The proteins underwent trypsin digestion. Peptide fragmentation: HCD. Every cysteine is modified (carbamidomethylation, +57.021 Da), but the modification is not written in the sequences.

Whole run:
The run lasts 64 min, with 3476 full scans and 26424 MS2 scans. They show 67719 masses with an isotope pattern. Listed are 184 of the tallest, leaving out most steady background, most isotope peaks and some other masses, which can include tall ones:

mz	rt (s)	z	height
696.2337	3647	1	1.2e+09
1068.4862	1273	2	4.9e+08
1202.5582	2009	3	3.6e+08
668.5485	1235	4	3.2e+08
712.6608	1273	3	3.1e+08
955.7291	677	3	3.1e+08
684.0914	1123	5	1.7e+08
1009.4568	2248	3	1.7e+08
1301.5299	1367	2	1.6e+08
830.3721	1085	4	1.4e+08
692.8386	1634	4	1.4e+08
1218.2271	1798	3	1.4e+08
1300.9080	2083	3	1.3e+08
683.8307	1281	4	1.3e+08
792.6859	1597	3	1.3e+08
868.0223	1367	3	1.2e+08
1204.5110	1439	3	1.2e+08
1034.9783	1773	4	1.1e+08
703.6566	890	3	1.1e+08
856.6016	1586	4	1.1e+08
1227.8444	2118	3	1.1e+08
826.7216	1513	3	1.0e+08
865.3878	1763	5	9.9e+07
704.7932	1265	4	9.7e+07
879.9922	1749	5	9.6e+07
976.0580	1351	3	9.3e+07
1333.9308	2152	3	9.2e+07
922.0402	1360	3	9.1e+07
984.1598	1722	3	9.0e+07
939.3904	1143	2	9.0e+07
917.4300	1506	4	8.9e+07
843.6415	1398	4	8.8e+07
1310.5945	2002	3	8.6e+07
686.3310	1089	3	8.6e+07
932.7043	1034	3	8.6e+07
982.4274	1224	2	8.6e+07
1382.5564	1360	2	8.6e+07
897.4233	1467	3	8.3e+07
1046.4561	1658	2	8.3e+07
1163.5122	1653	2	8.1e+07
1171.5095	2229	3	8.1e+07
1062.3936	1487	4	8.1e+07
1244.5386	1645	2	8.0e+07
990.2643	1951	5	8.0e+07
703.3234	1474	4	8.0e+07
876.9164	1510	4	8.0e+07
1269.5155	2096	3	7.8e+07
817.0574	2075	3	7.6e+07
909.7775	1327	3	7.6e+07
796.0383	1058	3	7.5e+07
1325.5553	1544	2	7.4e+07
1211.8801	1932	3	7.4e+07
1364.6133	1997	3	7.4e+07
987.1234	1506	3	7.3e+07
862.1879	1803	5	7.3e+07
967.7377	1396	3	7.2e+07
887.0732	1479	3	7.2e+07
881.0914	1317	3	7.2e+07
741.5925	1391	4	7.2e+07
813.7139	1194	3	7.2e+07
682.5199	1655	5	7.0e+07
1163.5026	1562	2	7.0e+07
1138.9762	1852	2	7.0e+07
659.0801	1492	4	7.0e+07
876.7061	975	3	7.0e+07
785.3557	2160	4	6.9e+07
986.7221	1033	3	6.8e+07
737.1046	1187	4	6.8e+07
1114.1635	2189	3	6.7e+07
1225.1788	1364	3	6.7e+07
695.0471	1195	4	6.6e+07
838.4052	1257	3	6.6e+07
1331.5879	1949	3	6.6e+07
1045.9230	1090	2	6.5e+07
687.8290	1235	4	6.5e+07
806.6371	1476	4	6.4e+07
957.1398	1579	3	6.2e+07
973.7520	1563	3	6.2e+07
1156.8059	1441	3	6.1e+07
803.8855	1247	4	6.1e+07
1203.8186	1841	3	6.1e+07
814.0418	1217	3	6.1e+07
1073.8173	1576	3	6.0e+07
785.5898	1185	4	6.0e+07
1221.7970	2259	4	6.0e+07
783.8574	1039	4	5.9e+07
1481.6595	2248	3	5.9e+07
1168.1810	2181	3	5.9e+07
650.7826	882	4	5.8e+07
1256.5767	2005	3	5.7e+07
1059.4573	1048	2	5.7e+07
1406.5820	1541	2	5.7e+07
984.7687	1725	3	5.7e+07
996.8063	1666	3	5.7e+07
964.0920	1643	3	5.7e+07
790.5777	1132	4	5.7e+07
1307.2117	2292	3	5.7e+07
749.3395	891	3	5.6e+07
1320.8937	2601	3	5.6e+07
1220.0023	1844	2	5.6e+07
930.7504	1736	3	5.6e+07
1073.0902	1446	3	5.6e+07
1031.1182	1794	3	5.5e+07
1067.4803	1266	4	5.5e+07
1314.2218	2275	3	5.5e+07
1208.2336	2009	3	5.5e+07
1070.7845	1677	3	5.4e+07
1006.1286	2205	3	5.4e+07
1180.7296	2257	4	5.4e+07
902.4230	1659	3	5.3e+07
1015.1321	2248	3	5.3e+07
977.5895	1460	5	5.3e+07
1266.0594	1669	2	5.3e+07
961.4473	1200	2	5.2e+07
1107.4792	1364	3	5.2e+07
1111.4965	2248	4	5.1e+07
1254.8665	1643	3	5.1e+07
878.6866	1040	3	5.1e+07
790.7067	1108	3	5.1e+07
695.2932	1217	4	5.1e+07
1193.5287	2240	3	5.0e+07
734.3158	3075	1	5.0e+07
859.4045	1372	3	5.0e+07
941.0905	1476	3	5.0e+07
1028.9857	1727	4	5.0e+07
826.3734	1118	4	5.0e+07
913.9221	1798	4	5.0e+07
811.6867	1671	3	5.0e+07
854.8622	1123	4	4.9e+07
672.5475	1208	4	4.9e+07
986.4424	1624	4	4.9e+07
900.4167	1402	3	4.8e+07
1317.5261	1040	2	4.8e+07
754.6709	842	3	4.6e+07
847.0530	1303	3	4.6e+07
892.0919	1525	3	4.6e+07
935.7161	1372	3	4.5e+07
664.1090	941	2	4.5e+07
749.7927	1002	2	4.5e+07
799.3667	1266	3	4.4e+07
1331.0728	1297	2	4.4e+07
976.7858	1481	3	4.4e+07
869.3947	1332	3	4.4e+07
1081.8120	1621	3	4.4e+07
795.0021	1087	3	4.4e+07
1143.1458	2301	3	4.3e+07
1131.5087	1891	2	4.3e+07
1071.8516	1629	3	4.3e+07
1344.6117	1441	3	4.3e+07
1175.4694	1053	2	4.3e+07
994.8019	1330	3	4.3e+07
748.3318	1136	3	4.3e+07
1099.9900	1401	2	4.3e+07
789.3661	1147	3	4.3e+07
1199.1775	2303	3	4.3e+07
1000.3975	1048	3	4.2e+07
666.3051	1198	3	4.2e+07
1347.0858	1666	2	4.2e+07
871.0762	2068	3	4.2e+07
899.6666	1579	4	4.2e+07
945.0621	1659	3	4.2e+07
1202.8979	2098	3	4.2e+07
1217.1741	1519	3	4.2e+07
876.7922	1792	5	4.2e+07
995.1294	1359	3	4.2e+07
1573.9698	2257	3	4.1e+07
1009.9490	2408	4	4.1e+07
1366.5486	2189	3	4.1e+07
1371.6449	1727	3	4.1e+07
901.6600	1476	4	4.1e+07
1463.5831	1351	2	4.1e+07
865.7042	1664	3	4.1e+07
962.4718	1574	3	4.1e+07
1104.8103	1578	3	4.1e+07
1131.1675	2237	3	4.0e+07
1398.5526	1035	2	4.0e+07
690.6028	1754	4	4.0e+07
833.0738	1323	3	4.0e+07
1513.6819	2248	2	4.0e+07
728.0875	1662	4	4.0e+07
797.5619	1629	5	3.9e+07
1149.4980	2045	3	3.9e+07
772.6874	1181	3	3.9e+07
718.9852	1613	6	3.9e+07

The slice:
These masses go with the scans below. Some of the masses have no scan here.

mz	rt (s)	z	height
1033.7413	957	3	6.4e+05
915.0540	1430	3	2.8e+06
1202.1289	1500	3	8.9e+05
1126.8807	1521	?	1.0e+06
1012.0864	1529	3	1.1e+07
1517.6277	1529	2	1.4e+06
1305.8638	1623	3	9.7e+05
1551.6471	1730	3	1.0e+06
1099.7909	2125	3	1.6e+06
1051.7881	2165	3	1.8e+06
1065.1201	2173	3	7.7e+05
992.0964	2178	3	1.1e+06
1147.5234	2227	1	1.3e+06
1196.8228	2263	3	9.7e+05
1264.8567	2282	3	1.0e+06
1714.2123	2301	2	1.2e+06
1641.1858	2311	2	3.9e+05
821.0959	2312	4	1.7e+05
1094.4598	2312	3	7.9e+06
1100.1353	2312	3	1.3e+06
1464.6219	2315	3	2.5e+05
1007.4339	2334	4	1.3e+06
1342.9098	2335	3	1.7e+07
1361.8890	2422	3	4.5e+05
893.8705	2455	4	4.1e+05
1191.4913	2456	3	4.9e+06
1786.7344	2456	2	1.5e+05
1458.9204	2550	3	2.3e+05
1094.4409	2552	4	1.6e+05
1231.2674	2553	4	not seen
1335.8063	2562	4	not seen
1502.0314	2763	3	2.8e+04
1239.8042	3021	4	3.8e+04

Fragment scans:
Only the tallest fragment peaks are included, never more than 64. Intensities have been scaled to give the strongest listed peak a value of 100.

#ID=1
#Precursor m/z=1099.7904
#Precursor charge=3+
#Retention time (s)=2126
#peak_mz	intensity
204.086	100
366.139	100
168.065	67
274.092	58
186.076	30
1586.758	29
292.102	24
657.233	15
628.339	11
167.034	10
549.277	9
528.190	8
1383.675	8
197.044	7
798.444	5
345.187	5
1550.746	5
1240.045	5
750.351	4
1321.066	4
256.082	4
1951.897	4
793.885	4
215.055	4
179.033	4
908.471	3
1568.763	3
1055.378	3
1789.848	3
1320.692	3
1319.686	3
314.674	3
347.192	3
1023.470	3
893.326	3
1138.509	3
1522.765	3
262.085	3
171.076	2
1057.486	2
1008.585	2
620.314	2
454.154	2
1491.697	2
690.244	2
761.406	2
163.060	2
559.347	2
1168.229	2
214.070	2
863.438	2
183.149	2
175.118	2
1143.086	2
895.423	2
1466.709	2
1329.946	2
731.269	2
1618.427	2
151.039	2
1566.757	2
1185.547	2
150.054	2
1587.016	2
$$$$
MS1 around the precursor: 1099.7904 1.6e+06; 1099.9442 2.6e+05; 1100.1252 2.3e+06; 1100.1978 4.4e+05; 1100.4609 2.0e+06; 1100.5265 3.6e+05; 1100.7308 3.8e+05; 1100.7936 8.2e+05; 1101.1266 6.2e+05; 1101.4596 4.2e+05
Possible peptides:
* N(+1913.68)M(+15.99)TLFSDLVAEK [very likely]
Peak annotations: 168.065 HexNAc-2H2O; 186.076 HexNAc-H2O; 204.086 HexNAc; 262.085 b(2); 274.092 NeuAc-H2O; 292.102 NeuAc; 347.192 y(3); 366.139 HexHexNAc; 528.190 Hex2HexNAc; 559.347 y(5); 657.233 HexHexNAcNeuAc; 761.406 y(7); 793.885 Y1++; 895.423 Y2++; 908.471 y(8); 1138.509 Y5++; 1383.675 Y0; 1586.758 Y1; 1789.848 Y2; 1951.897 Y3

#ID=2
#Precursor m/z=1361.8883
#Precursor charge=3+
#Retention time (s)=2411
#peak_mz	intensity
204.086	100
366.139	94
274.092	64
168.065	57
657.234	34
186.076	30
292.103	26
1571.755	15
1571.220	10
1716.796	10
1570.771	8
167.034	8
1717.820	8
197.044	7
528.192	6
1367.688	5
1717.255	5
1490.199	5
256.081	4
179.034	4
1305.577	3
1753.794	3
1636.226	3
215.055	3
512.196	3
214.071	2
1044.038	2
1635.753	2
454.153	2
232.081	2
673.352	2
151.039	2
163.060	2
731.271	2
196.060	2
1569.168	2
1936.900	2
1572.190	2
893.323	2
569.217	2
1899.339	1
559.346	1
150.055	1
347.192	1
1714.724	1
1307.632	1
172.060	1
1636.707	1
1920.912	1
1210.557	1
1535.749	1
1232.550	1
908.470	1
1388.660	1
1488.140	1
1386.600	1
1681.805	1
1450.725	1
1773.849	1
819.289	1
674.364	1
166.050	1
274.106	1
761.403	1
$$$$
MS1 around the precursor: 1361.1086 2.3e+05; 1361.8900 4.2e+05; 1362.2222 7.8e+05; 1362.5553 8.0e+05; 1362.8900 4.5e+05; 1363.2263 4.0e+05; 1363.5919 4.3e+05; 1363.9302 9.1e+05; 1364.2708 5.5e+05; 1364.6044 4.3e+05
Possible peptides:
* N(+2715.96)MTLFSDLVAEK [very likely]
Peak annotations: 168.065 HexNAc-2H2O; 186.076 HexNAc-H2O; 204.086 HexNAc; 274.092 NeuAc-H2O; 292.103 NeuAc; 347.192 y(3); 366.139 HexHexNAc; 512.196 HexHexNAcFuc; 528.192 Hex2HexNAc; 559.346 y(5); 657.234 HexHexNAcNeuAc; 674.364 y(6); 761.403 y(7); 908.470 y(8); 1367.688 Y0; 1570.771 Y1; 1773.849 Y2

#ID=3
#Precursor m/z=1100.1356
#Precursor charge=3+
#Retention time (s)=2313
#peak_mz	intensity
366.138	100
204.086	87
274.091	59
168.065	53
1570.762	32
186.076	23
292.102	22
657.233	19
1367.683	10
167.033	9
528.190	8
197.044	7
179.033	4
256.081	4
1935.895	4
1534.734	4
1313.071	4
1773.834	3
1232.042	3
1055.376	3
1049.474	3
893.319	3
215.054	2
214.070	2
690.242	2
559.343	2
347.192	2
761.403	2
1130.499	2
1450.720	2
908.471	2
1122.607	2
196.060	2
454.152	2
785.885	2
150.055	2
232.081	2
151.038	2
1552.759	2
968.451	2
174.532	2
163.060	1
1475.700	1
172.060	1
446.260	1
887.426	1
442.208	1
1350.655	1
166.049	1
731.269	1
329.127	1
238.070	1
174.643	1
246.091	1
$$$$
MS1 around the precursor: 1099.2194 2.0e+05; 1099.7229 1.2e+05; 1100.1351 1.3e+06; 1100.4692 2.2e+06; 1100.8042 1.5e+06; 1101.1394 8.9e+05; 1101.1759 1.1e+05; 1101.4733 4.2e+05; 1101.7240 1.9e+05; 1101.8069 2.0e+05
Possible peptides:
* NMTLFSDLVAEK plus an N-glycan near 1931 Da; its composition is open [very likely]
Peak annotations: 168.065 HexNAc-2H2O; 186.076 HexNAc-H2O; 204.086 HexNAc; 246.091 b(2); 329.127 b(3)-H2O; 347.192 y(3); 366.138 HexHexNAc; 442.208 b(4)-H2O; 446.260 y(4); 528.190 Hex2HexNAc; 559.343 y(5); 761.403 y(7); 785.885 Y1++; 887.426 Y2++; 908.471 y(8); 968.451 Y3++; 1049.474 Y4++; 1122.607 y(10); 1130.499 Y5++; 1367.683 Y0; 1570.762 Y1; 1773.834 Y2; 1935.895 Y3

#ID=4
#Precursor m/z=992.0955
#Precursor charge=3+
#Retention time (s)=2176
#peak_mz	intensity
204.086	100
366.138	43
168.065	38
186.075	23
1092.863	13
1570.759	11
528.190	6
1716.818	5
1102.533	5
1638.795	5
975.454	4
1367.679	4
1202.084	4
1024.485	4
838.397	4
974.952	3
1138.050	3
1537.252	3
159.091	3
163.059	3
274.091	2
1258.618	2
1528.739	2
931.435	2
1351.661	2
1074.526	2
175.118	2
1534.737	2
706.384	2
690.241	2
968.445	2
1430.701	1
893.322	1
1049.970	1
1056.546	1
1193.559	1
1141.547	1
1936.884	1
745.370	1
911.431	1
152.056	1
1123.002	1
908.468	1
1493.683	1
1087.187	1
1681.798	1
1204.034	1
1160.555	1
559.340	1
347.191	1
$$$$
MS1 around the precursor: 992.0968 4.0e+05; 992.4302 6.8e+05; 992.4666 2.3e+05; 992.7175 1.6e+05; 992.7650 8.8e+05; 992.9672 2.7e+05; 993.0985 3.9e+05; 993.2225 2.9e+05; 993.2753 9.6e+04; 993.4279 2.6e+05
Possible peptides:
* N(+1606.59)MTLFSDLVAEK [very likely]
Peak annotations: 168.065 HexNAc-2H2O; 186.075 HexNAc-H2O; 204.086 HexNAc; 347.191 y(3); 366.138 HexHexNAc; 528.190 Hex2HexNAc; 559.340 y(5); 908.468 y(8); 968.445 Y3++; 1074.526 b(10)-H2O; 1367.679 Y0; 1570.759 Y1; 1716.818 Y1+Fuc

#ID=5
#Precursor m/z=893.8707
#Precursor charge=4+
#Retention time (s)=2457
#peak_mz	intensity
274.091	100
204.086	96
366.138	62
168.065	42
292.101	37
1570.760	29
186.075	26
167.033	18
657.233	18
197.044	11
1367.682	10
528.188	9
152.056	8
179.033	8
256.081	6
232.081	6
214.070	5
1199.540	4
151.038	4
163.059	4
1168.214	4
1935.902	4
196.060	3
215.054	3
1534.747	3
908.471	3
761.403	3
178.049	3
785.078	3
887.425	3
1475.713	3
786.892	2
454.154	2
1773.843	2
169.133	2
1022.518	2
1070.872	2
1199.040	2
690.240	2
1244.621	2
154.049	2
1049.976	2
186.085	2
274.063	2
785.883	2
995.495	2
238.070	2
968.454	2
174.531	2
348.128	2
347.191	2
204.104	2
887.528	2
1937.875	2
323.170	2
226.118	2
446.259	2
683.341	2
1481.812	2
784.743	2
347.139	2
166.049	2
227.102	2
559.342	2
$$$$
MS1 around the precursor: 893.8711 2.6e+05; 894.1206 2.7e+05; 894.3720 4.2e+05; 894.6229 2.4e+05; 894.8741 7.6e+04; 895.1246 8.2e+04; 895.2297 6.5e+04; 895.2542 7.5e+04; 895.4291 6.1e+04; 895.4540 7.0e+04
Possible peptides:
* N(+2204.77)MTLFSDLVAEK [very likely]
Peak annotations: 168.065 HexNAc-2H2O; 186.075 HexNAc-H2O; 204.086 HexNAc; 274.091 NeuAc-H2O; 292.101 NeuAc; 347.139 b(3); 347.191 y(3); 366.138 HexHexNAc; 446.259 y(4); 528.188 Hex2HexNAc; 559.342 y(5); 657.233 HexHexNAcNeuAc; 761.403 y(7); 785.883 Y1++; 887.425 Y2++; 908.471 y(8); 968.454 Y3++; 1367.682 Y0; 1570.760 Y1; 1773.843 Y2; 1935.902 Y3

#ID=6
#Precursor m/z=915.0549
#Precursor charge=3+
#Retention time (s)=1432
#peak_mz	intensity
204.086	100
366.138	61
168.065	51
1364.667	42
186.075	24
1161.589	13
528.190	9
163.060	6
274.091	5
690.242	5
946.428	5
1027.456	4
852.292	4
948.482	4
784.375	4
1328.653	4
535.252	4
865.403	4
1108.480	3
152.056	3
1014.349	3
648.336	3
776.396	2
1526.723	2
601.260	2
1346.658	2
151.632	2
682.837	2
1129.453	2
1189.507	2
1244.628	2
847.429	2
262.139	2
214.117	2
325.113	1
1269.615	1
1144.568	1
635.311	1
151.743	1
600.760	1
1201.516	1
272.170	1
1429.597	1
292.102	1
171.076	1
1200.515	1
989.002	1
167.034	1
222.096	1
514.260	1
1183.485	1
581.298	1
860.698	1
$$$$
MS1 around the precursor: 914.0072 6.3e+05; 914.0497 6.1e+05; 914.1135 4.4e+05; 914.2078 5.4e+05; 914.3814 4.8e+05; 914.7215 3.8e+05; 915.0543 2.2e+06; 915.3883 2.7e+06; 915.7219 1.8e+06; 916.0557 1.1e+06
Possible peptides:
* NVTAQICIDK carrying about 1582 Da of N-glycan of unsettled composition [very likely]
Peak annotations: 168.065 HexNAc-2H2O; 186.075 HexNAc-H2O; 204.086 HexNAc; 214.117 b(2); 262.139 y(2); 366.138 HexHexNAc; 514.260 b(5); 528.190 Hex2HexNAc; 535.252 y(4); 581.298 Y0++; 648.336 y(5); 682.837 Y1++; 776.396 y(6); 784.375 Y2++; 847.429 y(7); 865.403 Y3++; 946.428 Y4++; 948.482 y(8); 1027.456 Y5++; 1161.589 Y0; 1364.667 Y1

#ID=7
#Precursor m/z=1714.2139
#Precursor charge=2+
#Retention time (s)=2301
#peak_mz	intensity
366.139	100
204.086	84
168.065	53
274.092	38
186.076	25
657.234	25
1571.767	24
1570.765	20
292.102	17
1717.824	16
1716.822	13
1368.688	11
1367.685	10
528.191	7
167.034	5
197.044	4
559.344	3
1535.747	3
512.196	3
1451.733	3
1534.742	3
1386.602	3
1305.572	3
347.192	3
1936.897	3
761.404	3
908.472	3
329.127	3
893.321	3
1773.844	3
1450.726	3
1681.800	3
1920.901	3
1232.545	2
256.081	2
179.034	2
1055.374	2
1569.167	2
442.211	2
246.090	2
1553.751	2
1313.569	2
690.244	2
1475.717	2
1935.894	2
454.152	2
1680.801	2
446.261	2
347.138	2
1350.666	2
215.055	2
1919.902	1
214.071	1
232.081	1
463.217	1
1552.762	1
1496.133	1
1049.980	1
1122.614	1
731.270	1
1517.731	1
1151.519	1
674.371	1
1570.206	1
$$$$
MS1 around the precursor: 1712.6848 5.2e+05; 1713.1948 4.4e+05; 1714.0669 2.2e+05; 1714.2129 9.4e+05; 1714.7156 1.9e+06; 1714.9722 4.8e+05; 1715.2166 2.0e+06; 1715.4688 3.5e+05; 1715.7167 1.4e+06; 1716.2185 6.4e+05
Possible peptides:
* N(+2059.73)MTLFSDLVAEK [very likely]
Peak annotations: 168.065 HexNAc-2H2O; 186.076 HexNAc-H2O; 204.086 HexNAc; 246.090 b(2); 274.092 NeuAc-H2O; 292.102 NeuAc; 329.127 b(3)-H2O; 347.138 b(3); 347.192 y(3); 366.139 HexHexNAc; 442.211 b(4)-H2O; 446.261 y(4); 463.217 int LFSD; 512.196 HexHexNAcFuc; 528.191 Hex2HexNAc; 559.344 y(5); 657.234 HexHexNAcNeuAc; 674.371 y(6); 761.404 y(7); 908.472 y(8); 1367.685 Y0; 1368.688 Y0 iso1; 1570.765 Y1; 1571.767 Y1 iso1; 1716.822 Y1+Fuc; 1717.824 Y1+Fuc iso1; 1773.844 Y2; 1919.902 Y2+Fuc; 1920.901 Y2+Fuc iso1; 1935.894 Y3; 1936.897 Y3 iso1

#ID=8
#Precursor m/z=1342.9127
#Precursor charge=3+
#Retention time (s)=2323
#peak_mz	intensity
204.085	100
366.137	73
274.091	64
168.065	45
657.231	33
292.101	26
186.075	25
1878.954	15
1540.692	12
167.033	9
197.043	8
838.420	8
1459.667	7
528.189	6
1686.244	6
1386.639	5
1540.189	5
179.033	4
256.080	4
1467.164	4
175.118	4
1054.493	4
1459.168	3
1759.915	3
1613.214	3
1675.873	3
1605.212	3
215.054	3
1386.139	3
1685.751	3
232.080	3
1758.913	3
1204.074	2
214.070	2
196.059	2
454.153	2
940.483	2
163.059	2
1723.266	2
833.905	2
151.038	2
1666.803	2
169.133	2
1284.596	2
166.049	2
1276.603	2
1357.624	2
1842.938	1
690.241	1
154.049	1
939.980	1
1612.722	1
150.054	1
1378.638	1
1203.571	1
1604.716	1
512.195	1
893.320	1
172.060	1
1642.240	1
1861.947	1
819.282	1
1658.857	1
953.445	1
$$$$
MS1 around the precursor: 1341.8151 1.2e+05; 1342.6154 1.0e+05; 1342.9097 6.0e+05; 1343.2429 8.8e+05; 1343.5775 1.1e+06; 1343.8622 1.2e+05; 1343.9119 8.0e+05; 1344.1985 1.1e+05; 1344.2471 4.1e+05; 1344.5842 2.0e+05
Possible peptides:
* VLPVN(+2350.83)VTDYCQLVR [very likely]
Peak annotations: 168.065 HexNAc-2H2O; 175.118 y(1); 186.075 HexNAc-H2O; 204.085 HexNAc; 274.091 NeuAc-H2O; 292.101 NeuAc; 366.137 HexHexNAc; 512.195 HexHexNAcFuc; 528.189 Hex2HexNAc; 657.231 HexHexNAcNeuAc; 838.420 y(6); 939.980 Y1++; 940.483 Y1++ iso1; 953.445 y(7); 1054.493 y(8); 1203.571 Y4++; 1204.074 Y4++ iso1; 1284.596 Y5++; 1675.873 Y0; 1878.954 Y1

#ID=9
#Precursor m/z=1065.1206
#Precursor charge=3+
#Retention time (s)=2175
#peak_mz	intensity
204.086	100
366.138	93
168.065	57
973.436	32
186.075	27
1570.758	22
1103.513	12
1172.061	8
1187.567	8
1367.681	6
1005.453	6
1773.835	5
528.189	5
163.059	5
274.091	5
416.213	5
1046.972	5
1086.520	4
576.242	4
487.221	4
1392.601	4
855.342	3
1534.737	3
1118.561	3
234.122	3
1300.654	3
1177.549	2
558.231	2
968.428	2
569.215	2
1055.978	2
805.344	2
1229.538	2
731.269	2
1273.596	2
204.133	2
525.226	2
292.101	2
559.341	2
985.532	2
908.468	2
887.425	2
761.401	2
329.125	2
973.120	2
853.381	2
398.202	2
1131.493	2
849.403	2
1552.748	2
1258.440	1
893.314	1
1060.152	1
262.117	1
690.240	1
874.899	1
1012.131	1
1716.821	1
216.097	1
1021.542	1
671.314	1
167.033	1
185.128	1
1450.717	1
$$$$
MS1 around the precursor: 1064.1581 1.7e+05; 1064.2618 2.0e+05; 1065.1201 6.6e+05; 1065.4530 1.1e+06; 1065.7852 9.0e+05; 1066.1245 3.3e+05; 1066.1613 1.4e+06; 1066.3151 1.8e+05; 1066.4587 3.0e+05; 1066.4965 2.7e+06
Possible peptides:
* NMTLFSDLVAEK carrying about 1826 Da of N-glycan of unsettled composition [very likely]
Peak annotations: 168.065 HexNAc-2H2O; 186.075 HexNAc-H2O; 204.086 HexNAc; 329.125 b(3)-H2O; 366.138 HexHexNAc; 528.189 Hex2HexNAc; 559.341 y(5); 761.401 y(7); 887.425 Y2++; 908.468 y(8); 1021.542 y(9); 1367.681 Y0; 1570.758 Y1; 1773.835 Y2

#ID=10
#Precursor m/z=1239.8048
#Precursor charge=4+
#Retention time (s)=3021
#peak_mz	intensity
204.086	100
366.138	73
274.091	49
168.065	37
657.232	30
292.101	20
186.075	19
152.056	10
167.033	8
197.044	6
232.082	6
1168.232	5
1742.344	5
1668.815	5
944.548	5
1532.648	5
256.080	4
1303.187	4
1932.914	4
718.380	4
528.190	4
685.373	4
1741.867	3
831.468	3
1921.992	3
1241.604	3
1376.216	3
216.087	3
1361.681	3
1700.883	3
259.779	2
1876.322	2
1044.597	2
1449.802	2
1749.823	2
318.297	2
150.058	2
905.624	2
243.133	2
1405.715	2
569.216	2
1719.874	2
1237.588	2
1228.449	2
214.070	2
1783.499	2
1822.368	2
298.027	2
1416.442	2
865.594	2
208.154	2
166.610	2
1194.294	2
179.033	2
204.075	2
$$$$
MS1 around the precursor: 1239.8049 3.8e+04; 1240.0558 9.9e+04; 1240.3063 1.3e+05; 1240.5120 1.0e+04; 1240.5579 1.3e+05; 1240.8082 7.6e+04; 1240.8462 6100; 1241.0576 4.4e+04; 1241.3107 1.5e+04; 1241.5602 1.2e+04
Possible peptides:
* LSLLEEPGN(+2553.91)GTFTVILNQLTSR [very likely]
Peak annotations: 168.065 HexNAc-2H2O; 186.075 HexNAc-H2O; 204.086 HexNAc; 243.133 int LE; 274.091 NeuAc-H2O; 292.101 NeuAc; 366.138 HexHexNAc; 528.190 Hex2HexNAc; 657.232 HexHexNAcNeuAc; 685.373 b(6); 718.380 y(6); 831.468 y(7); 944.548 y(8); 1241.604 b(12)-NH3; 1303.187 Y1++; 1376.216 Y1+Fuc++; 1449.802 y(13); 1700.883 y(16)-NH3

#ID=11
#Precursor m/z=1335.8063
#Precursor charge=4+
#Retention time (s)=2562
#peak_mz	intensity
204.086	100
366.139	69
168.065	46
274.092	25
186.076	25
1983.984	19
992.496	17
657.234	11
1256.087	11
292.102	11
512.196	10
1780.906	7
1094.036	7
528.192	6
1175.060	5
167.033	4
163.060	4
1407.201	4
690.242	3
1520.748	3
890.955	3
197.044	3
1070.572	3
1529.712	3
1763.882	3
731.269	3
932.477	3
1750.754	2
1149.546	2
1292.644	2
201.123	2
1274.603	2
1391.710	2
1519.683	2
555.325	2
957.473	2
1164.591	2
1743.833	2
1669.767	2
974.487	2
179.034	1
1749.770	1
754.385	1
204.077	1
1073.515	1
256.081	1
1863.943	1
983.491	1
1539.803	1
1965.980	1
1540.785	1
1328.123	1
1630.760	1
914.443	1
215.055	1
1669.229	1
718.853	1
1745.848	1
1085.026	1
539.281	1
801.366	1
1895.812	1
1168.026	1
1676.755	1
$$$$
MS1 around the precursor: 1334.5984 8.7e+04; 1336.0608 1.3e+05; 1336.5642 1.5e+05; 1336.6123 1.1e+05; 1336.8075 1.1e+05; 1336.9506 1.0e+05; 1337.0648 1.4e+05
Possible peptides:
* DLQSLEDILHQVENK, glycosylated (about 3559 Da of glycan, composition uncertain) [very likely]
Peak annotations: 168.065 HexNAc-2H2O; 186.076 HexNAc-H2O; 201.123 a(2); 204.086 HexNAc; 274.092 NeuAc-H2O; 292.102 NeuAc; 366.139 HexHexNAc; 512.196 HexHexNAcFuc; 528.192 Hex2HexNAc; 539.281 b(5)-H2O; 657.234 HexHexNAcNeuAc; 754.385 y(6); 801.366 b(7); 890.955 Y0++; 914.443 b(8); 992.496 Y1++; 1094.036 Y2++; 1164.591 b(10); 1175.060 Y3++; 1256.087 Y4++; 1292.644 b(11); 1391.710 b(12); 1520.748 b(13); 1780.906 Y0; 1983.984 Y1

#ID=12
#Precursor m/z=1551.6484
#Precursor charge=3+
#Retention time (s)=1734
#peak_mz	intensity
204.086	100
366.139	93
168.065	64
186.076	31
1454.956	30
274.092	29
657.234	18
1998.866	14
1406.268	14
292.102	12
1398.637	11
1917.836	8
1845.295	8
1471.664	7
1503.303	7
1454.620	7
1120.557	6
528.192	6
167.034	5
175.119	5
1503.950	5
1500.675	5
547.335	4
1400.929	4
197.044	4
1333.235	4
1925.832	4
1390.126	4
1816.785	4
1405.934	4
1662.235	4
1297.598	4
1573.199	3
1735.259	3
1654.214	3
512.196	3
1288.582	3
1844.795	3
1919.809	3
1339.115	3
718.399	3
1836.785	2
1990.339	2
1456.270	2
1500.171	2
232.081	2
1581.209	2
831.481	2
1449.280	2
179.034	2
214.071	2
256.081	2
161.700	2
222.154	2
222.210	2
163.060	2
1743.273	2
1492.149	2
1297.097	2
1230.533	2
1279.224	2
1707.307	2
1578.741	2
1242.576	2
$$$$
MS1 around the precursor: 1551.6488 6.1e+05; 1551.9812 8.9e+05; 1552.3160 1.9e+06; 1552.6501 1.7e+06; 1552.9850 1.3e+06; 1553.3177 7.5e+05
Possible peptides:
* QLSCVANQN(+2059.73)GSQADCELGNPFKR [very likely]
Peak annotations: 168.065 HexNAc-2H2O; 175.119 y(1); 186.076 HexNAc-H2O; 204.086 HexNAc; 274.092 NeuAc-H2O; 292.102 NeuAc; 366.139 HexHexNAc; 512.196 HexHexNAcFuc; 528.192 Hex2HexNAc; 547.335 y(4); 657.234 HexHexNAcNeuAc; 718.399 y(6); 831.481 y(7); 1120.557 y(9); 1297.097 Y0++; 1297.598 Y0++ iso1; 1398.637 Y1++; 1471.664 Y1+Fuc++; 1500.171 Y2++; 1500.675 Y2++ iso1; 1573.199 Y2+Fuc++; 1578.741 y(14); 1581.209 Y3++; 1662.235 Y4++; 1917.836 y(17)-NH3

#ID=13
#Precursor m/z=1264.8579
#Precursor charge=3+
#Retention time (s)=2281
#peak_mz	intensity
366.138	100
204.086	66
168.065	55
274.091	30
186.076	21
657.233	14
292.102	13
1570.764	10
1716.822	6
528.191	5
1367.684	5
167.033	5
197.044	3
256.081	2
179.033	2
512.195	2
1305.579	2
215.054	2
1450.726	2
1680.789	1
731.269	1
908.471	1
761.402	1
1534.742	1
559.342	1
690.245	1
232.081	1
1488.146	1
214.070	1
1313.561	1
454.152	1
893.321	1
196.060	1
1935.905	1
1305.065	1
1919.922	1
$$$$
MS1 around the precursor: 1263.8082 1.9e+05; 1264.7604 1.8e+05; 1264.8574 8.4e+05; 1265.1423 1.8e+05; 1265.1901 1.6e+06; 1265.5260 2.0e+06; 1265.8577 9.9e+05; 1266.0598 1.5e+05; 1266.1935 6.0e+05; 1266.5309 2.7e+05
Possible peptides:
* N(+2424.87)MTLFSDLVAEK [very likely]
Peak annotations: 168.065 HexNAc-2H2O; 186.076 HexNAc-H2O; 204.086 HexNAc; 274.091 NeuAc-H2O; 292.102 NeuAc; 366.138 HexHexNAc; 512.195 HexHexNAcFuc; 528.191 Hex2HexNAc; 559.342 y(5); 657.233 HexHexNAcNeuAc; 761.402 y(7); 908.471 y(8); 1367.684 Y0; 1570.764 Y1; 1716.822 Y1+Fuc; 1919.922 Y2+Fuc; 1935.905 Y3

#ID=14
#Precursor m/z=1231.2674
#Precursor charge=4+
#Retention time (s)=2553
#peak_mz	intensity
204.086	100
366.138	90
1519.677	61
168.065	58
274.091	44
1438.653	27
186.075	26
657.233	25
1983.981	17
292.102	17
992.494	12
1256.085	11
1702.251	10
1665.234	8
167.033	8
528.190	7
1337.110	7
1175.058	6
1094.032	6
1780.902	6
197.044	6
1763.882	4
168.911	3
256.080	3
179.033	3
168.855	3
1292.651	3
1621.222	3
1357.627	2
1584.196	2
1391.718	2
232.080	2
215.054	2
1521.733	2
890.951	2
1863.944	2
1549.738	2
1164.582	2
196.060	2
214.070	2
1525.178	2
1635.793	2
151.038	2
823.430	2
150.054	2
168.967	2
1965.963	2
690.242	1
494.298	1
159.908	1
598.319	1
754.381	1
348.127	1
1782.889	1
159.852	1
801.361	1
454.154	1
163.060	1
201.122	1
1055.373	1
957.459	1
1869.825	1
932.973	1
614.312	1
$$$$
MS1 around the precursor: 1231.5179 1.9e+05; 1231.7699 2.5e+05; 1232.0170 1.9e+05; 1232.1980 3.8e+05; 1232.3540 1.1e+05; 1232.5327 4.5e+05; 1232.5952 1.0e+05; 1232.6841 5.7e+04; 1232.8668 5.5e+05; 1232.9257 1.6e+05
Possible peptides:
* DLQSLEDILHQVENK carrying about 3139 Da of N-glycan of unsettled composition, taking the precursor as the M+2 isotope peak [very likely]
Peak annotations: 168.065 HexNAc-2H2O; 186.075 HexNAc-H2O; 201.122 a(2); 204.086 HexNAc; 274.091 NeuAc-H2O; 292.102 NeuAc; 366.138 HexHexNAc; 528.190 Hex2HexNAc; 657.233 HexHexNAcNeuAc; 754.381 y(6); 801.361 b(7); 890.951 Y0++; 992.494 Y1++; 1094.032 Y2++; 1164.582 b(10); 1175.058 Y3++; 1256.085 Y4++; 1292.651 b(11); 1337.110 Y5++; 1391.718 b(12); 1780.902 Y0; 1983.981 Y1

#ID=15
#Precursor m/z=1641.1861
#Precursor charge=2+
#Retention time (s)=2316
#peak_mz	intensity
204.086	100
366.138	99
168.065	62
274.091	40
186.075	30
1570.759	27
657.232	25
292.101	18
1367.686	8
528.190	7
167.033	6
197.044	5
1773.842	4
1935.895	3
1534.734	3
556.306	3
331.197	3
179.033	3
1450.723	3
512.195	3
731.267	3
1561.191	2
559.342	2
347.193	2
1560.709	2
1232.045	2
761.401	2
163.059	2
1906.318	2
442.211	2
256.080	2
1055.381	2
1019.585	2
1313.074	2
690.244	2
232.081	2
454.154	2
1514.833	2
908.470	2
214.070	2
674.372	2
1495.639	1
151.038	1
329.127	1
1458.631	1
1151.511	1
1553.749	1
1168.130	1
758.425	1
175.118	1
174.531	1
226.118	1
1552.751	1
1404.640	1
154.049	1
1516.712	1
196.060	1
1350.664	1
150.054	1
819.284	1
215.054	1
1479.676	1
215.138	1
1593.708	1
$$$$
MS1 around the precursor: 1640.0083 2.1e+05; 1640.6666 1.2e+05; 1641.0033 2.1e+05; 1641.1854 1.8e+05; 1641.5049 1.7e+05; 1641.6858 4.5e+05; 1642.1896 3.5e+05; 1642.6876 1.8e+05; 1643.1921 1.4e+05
Possible peptides:
* NMTLFSDLVAEK, glycosylated (about 1914 Da of glycan, composition uncertain) [very likely]
Peak annotations: 168.065 HexNAc-2H2O; 186.075 HexNAc-H2O; 204.086 HexNAc; 215.138 int TL; 274.091 NeuAc-H2O; 292.101 NeuAc; 329.127 b(3)-H2O; 347.193 y(3); 366.138 HexHexNAc; 442.211 b(4)-H2O; 528.190 Hex2HexNAc; 559.342 y(5); 657.232 HexHexNAcNeuAc; 674.372 y(6); 761.401 y(7); 908.470 y(8); 1367.686 Y0; 1570.759 Y1; 1773.842 Y2; 1935.895 Y3

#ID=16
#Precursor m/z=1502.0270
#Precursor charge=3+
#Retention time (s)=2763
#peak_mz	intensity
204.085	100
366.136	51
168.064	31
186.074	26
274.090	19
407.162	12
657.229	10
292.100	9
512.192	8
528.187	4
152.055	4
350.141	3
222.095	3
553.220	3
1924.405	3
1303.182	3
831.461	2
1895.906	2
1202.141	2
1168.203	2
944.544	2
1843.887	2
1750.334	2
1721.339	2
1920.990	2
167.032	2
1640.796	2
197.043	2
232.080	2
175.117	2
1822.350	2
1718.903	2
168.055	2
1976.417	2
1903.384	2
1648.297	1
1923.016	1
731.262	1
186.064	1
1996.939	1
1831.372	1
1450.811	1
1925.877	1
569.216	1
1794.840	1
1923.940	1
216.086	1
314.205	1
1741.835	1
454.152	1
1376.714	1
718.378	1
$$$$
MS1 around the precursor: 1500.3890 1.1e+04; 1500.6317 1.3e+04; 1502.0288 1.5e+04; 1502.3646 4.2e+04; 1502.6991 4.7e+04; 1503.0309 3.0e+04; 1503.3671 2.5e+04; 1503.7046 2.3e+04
Possible peptides: not identified

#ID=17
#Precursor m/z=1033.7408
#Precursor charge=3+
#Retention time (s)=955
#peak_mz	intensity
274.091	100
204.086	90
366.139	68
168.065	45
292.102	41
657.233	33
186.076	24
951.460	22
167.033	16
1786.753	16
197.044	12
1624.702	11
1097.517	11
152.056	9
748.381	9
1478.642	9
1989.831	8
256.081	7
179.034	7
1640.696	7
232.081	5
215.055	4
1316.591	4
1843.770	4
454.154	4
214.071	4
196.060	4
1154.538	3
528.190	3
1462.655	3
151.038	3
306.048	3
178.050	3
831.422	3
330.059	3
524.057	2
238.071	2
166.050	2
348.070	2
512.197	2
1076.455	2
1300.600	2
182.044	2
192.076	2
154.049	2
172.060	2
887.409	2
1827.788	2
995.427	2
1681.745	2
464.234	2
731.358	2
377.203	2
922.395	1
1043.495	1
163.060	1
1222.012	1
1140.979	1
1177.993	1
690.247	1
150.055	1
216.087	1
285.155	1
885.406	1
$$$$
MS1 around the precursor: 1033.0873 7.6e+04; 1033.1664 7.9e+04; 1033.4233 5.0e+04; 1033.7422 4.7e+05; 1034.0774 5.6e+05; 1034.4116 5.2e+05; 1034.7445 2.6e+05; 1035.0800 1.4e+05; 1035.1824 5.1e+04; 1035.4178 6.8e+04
Possible peptides:
* GN(+2350.83)LSTEK [very likely]
Peak annotations: 168.065 HexNAc-2H2O; 186.076 HexNAc-H2O; 204.086 HexNAc; 274.091 NeuAc-H2O; 285.155 b(3); 292.102 NeuAc; 366.139 HexHexNAc; 377.203 y(3); 464.234 y(4); 512.197 HexHexNAcFuc; 528.190 Hex2HexNAc; 657.233 HexHexNAcNeuAc; 748.381 Y0; 951.460 Y1; 1097.517 Y1+Fuc; 1154.538 Y2; 1300.600 Y2+Fuc; 1316.591 Y3; 1478.642 Y4; 1640.696 Y5

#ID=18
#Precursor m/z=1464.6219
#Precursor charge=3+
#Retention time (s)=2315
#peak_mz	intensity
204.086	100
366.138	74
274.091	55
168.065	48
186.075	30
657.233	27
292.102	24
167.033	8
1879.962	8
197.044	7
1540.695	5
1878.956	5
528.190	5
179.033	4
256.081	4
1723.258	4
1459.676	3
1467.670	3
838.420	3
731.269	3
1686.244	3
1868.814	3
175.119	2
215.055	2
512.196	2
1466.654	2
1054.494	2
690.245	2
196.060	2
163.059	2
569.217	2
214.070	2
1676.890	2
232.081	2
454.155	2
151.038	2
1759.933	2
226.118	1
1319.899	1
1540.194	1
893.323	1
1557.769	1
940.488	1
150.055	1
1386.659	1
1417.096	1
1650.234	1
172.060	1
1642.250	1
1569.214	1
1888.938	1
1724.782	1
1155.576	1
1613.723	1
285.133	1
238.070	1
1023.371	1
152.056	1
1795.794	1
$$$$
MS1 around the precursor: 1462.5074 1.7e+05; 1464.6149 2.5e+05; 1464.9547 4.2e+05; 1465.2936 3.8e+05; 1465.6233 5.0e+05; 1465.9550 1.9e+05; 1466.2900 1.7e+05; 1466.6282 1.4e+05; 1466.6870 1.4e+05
Possible peptides: unknown

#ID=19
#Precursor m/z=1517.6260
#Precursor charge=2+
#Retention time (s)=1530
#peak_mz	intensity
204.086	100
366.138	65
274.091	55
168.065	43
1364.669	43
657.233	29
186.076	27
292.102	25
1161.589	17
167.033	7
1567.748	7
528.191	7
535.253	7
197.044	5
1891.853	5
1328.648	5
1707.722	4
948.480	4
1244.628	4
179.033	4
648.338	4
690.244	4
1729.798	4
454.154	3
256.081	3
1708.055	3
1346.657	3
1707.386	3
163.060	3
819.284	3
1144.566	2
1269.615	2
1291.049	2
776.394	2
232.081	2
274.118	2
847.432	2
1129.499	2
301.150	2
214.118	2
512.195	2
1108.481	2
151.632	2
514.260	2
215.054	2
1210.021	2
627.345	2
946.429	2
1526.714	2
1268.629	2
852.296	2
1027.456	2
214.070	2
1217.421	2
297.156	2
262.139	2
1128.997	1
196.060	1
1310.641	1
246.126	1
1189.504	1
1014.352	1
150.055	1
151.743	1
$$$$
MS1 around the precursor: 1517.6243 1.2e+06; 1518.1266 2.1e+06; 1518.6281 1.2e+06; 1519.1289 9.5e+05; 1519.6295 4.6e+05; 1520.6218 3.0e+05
Possible peptides:
* NVTAQICIDK plus an N-glycan near 1873 Da; its composition is open [very likely]
Peak annotations: 168.065 HexNAc-2H2O; 186.076 HexNAc-H2O; 204.086 HexNAc; 214.118 b(2); 262.139 y(2); 274.091 NeuAc-H2O; 292.102 NeuAc; 297.156 b(3)-H2O; 301.150 int TAQ; 366.138 HexHexNAc; 514.260 b(5); 528.191 Hex2HexNAc; 535.253 y(4); 627.345 b(6); 648.338 y(5); 657.233 HexHexNAcNeuAc; 776.394 y(6); 847.432 y(7); 946.429 Y4++; 948.480 y(8); 1027.456 Y5++; 1161.589 Y0; 1364.669 Y1; 1567.748 Y2; 1729.798 Y3; 1891.853 Y4

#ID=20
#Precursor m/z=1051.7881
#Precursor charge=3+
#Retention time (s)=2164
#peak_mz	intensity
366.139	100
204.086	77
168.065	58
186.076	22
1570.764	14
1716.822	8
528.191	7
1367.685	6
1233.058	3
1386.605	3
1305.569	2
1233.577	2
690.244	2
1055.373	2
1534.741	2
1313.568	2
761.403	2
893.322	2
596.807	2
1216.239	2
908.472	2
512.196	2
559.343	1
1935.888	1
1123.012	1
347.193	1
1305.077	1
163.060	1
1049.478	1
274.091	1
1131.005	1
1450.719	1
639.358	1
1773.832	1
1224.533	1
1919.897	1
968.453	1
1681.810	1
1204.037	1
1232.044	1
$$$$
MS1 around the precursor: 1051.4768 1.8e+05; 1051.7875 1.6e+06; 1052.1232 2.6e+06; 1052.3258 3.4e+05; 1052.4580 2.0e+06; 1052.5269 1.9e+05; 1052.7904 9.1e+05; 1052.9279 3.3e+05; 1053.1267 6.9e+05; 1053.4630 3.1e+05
Possible peptides:
* NMTLFSDLVAEK plus an N-glycan near 1785 Da; its composition is open, taking the precursor as the M+1 isotope peak [very likely]
Peak annotations: 168.065 HexNAc-2H2O; 186.076 HexNAc-H2O; 204.086 HexNAc; 347.193 y(3); 366.139 HexHexNAc; 528.191 Hex2HexNAc; 559.343 y(5); 761.403 y(7); 908.472 y(8); 968.453 Y3++; 1049.478 Y4++; 1367.685 Y0; 1570.764 Y1; 1773.832 Y2; 1935.888 Y3

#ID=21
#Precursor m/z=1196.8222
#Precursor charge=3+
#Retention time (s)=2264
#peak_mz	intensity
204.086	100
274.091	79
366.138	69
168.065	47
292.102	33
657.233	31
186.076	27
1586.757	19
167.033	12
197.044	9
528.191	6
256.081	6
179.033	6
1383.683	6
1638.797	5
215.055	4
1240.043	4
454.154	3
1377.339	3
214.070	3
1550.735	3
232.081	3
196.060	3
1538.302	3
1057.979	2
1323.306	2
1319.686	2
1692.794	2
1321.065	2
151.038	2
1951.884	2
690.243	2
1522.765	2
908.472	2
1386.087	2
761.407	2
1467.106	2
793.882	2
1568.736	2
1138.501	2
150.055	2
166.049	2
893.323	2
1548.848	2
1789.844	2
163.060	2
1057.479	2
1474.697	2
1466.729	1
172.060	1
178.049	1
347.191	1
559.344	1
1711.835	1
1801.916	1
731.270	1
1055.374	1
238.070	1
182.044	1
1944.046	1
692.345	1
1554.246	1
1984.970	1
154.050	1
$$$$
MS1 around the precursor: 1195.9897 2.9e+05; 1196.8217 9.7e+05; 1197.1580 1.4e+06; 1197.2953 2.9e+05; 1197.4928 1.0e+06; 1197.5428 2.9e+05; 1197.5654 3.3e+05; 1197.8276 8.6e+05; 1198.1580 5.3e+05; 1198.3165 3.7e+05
Possible peptides:
* N(+2204.77)M(+15.99)TLFSDLVAEK [very likely]
Peak annotations: 168.065 HexNAc-2H2O; 186.076 HexNAc-H2O; 204.086 HexNAc; 274.091 NeuAc-H2O; 292.102 NeuAc; 347.191 y(3); 366.138 HexHexNAc; 528.191 Hex2HexNAc; 559.344 y(5); 657.233 HexHexNAcNeuAc; 692.345 Y0++; 761.407 y(7); 793.882 Y1++; 908.472 y(8); 1057.479 Y4++; 1057.979 Y4++ iso1; 1138.501 Y5++; 1383.683 Y0; 1586.757 Y1; 1789.844 Y2; 1951.884 Y3

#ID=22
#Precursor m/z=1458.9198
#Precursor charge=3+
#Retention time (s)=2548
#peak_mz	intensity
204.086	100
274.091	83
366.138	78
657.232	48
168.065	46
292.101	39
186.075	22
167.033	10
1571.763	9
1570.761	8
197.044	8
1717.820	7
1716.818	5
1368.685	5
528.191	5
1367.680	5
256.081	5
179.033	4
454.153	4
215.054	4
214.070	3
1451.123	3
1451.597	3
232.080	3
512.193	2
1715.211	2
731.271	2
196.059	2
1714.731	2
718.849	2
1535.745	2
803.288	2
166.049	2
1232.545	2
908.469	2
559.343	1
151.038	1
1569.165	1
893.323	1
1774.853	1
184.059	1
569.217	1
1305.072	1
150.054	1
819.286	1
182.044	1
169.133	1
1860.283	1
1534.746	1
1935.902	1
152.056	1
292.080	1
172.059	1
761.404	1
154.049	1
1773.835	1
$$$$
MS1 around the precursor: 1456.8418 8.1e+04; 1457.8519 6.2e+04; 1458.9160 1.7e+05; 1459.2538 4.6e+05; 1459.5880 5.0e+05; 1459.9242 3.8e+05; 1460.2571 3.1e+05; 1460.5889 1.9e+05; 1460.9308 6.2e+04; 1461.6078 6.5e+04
Possible peptides:
* N(+3007.06)MTLFSDLVAEK [very likely]
Peak annotations: 168.065 HexNAc-2H2O; 186.075 HexNAc-H2O; 204.086 HexNAc; 274.091 NeuAc-H2O; 292.101 NeuAc; 366.138 HexHexNAc; 512.193 HexHexNAcFuc; 528.191 Hex2HexNAc; 559.343 y(5); 657.232 HexHexNAcNeuAc; 761.404 y(7); 908.469 y(8); 1367.680 Y0; 1368.685 Y0 iso1; 1570.761 Y1; 1571.763 Y1 iso1; 1716.818 Y1+Fuc; 1717.820 Y1+Fuc iso1; 1773.835 Y2; 1774.853 Y2 iso1; 1935.902 Y3

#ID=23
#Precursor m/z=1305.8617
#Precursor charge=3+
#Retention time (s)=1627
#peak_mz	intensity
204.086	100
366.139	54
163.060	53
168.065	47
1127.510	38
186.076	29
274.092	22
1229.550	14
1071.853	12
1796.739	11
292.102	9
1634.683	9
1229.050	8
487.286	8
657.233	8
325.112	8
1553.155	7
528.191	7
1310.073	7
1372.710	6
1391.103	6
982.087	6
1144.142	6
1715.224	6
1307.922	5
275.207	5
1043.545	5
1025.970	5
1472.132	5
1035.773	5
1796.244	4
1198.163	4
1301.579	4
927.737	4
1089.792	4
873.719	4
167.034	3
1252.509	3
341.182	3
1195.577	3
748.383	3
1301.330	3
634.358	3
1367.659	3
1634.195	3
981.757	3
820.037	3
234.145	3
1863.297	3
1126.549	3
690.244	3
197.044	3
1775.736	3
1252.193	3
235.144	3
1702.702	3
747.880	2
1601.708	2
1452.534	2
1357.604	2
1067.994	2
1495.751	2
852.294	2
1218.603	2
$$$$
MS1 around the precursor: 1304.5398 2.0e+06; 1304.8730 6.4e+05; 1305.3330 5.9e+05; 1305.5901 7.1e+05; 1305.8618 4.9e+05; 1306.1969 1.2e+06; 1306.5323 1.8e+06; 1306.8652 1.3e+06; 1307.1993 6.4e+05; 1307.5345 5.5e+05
Possible peptides:
* VYCNFTAGGSTCVFPDKK plus an N-glycan near 1865 Da; its composition is open [very likely]
Peak annotations: 168.065 HexNAc-2H2O; 186.076 HexNAc-H2O; 204.086 HexNAc; 235.144 a(2); 275.207 y(2); 341.182 int PDK; 366.139 HexHexNAc; 487.286 y(4); 528.191 Hex2HexNAc; 634.358 y(5); 873.719 Y3+++; 927.737 Y4+++; 981.757 Y5+++; 982.087 Y5+++ iso1; 1025.970 Y0++; 1127.510 Y1++; 1195.577 y(11); 1229.050 Y2++; 1229.550 Y2++ iso1; 1310.073 Y3++; 1367.659 y(13); 1391.103 Y4++; 1472.132 Y5++

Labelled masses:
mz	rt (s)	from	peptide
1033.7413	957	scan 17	GN(+2350.83)LSTEK
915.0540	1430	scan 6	NVTAQICIDK carrying about 1582 Da of N-glycan of unsettled composition
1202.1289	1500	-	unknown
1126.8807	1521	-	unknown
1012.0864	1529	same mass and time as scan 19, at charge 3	NVTAQICIDK, glycosylated (about 1873 Da of glycan, composition uncertain)
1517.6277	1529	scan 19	NVTAQICIDK carrying about 1873 Da of N-glycan of unsettled composition
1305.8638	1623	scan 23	VYCNFTAGGSTCVFPDKK with an N-glycan of about 1865 Da, composition not settled
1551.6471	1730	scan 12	QLSCVANQN(+2059.73)GSQADCELGNPFKR
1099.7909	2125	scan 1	N(+1913.68)M(+15.99)TLFSDLVAEK
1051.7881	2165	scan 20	NMTLFSDLVAEK, glycosylated (about 1785 Da of glycan, composition uncertain), taking the precursor as the M+1 isotope peak
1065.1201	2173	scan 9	NMTLFSDLVAEK with an N-glycan of about 1826 Da, composition not settled
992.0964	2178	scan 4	N(+1606.59)MTLFSDLVAEK
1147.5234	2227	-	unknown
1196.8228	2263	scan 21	N(+2204.77)M(+15.99)TLFSDLVAEK
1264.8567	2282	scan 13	N(+2424.87)MTLFSDLVAEK
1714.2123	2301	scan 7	N(+2059.73)MTLFSDLVAEK
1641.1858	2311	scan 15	NMTLFSDLVAEK plus an N-glycan near 1914 Da; its composition is open
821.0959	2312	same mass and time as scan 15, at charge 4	NMTLFSDLVAEK with an N-glycan of about 1914 Da, composition not settled
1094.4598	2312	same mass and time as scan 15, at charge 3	NMTLFSDLVAEK with an N-glycan of about 1914 Da, composition not settled
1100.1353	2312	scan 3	NMTLFSDLVAEK carrying about 1931 Da of N-glycan of unsettled composition
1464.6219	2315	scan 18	unknown
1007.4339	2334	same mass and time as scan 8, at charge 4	VLPVN(+2350.83)VTDYCQLVR
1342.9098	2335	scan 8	VLPVN(+2350.83)VTDYCQLVR
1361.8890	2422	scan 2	N(+2715.96)MTLFSDLVAEK
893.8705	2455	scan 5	N(+2204.77)MTLFSDLVAEK
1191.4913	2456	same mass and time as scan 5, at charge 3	N(+2204.77)MTLFSDLVAEK
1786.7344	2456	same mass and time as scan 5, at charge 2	N(+2204.77)MTLFSDLVAEK
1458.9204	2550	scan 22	N(+3007.06)MTLFSDLVAEK
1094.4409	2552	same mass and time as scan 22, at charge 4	N(+3007.06)MTLFSDLVAEK
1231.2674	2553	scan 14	DLQSLEDILHQVENK, glycosylated (about 3139 Da of glycan, composition uncertain), taking the precursor as the M+2 isotope peak
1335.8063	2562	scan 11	DLQSLEDILHQVENK plus an N-glycan near 3559 Da; its composition is open
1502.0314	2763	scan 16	unknown
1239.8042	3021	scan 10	LSLLEEPGN(+2553.91)GTFTVILNQLTSR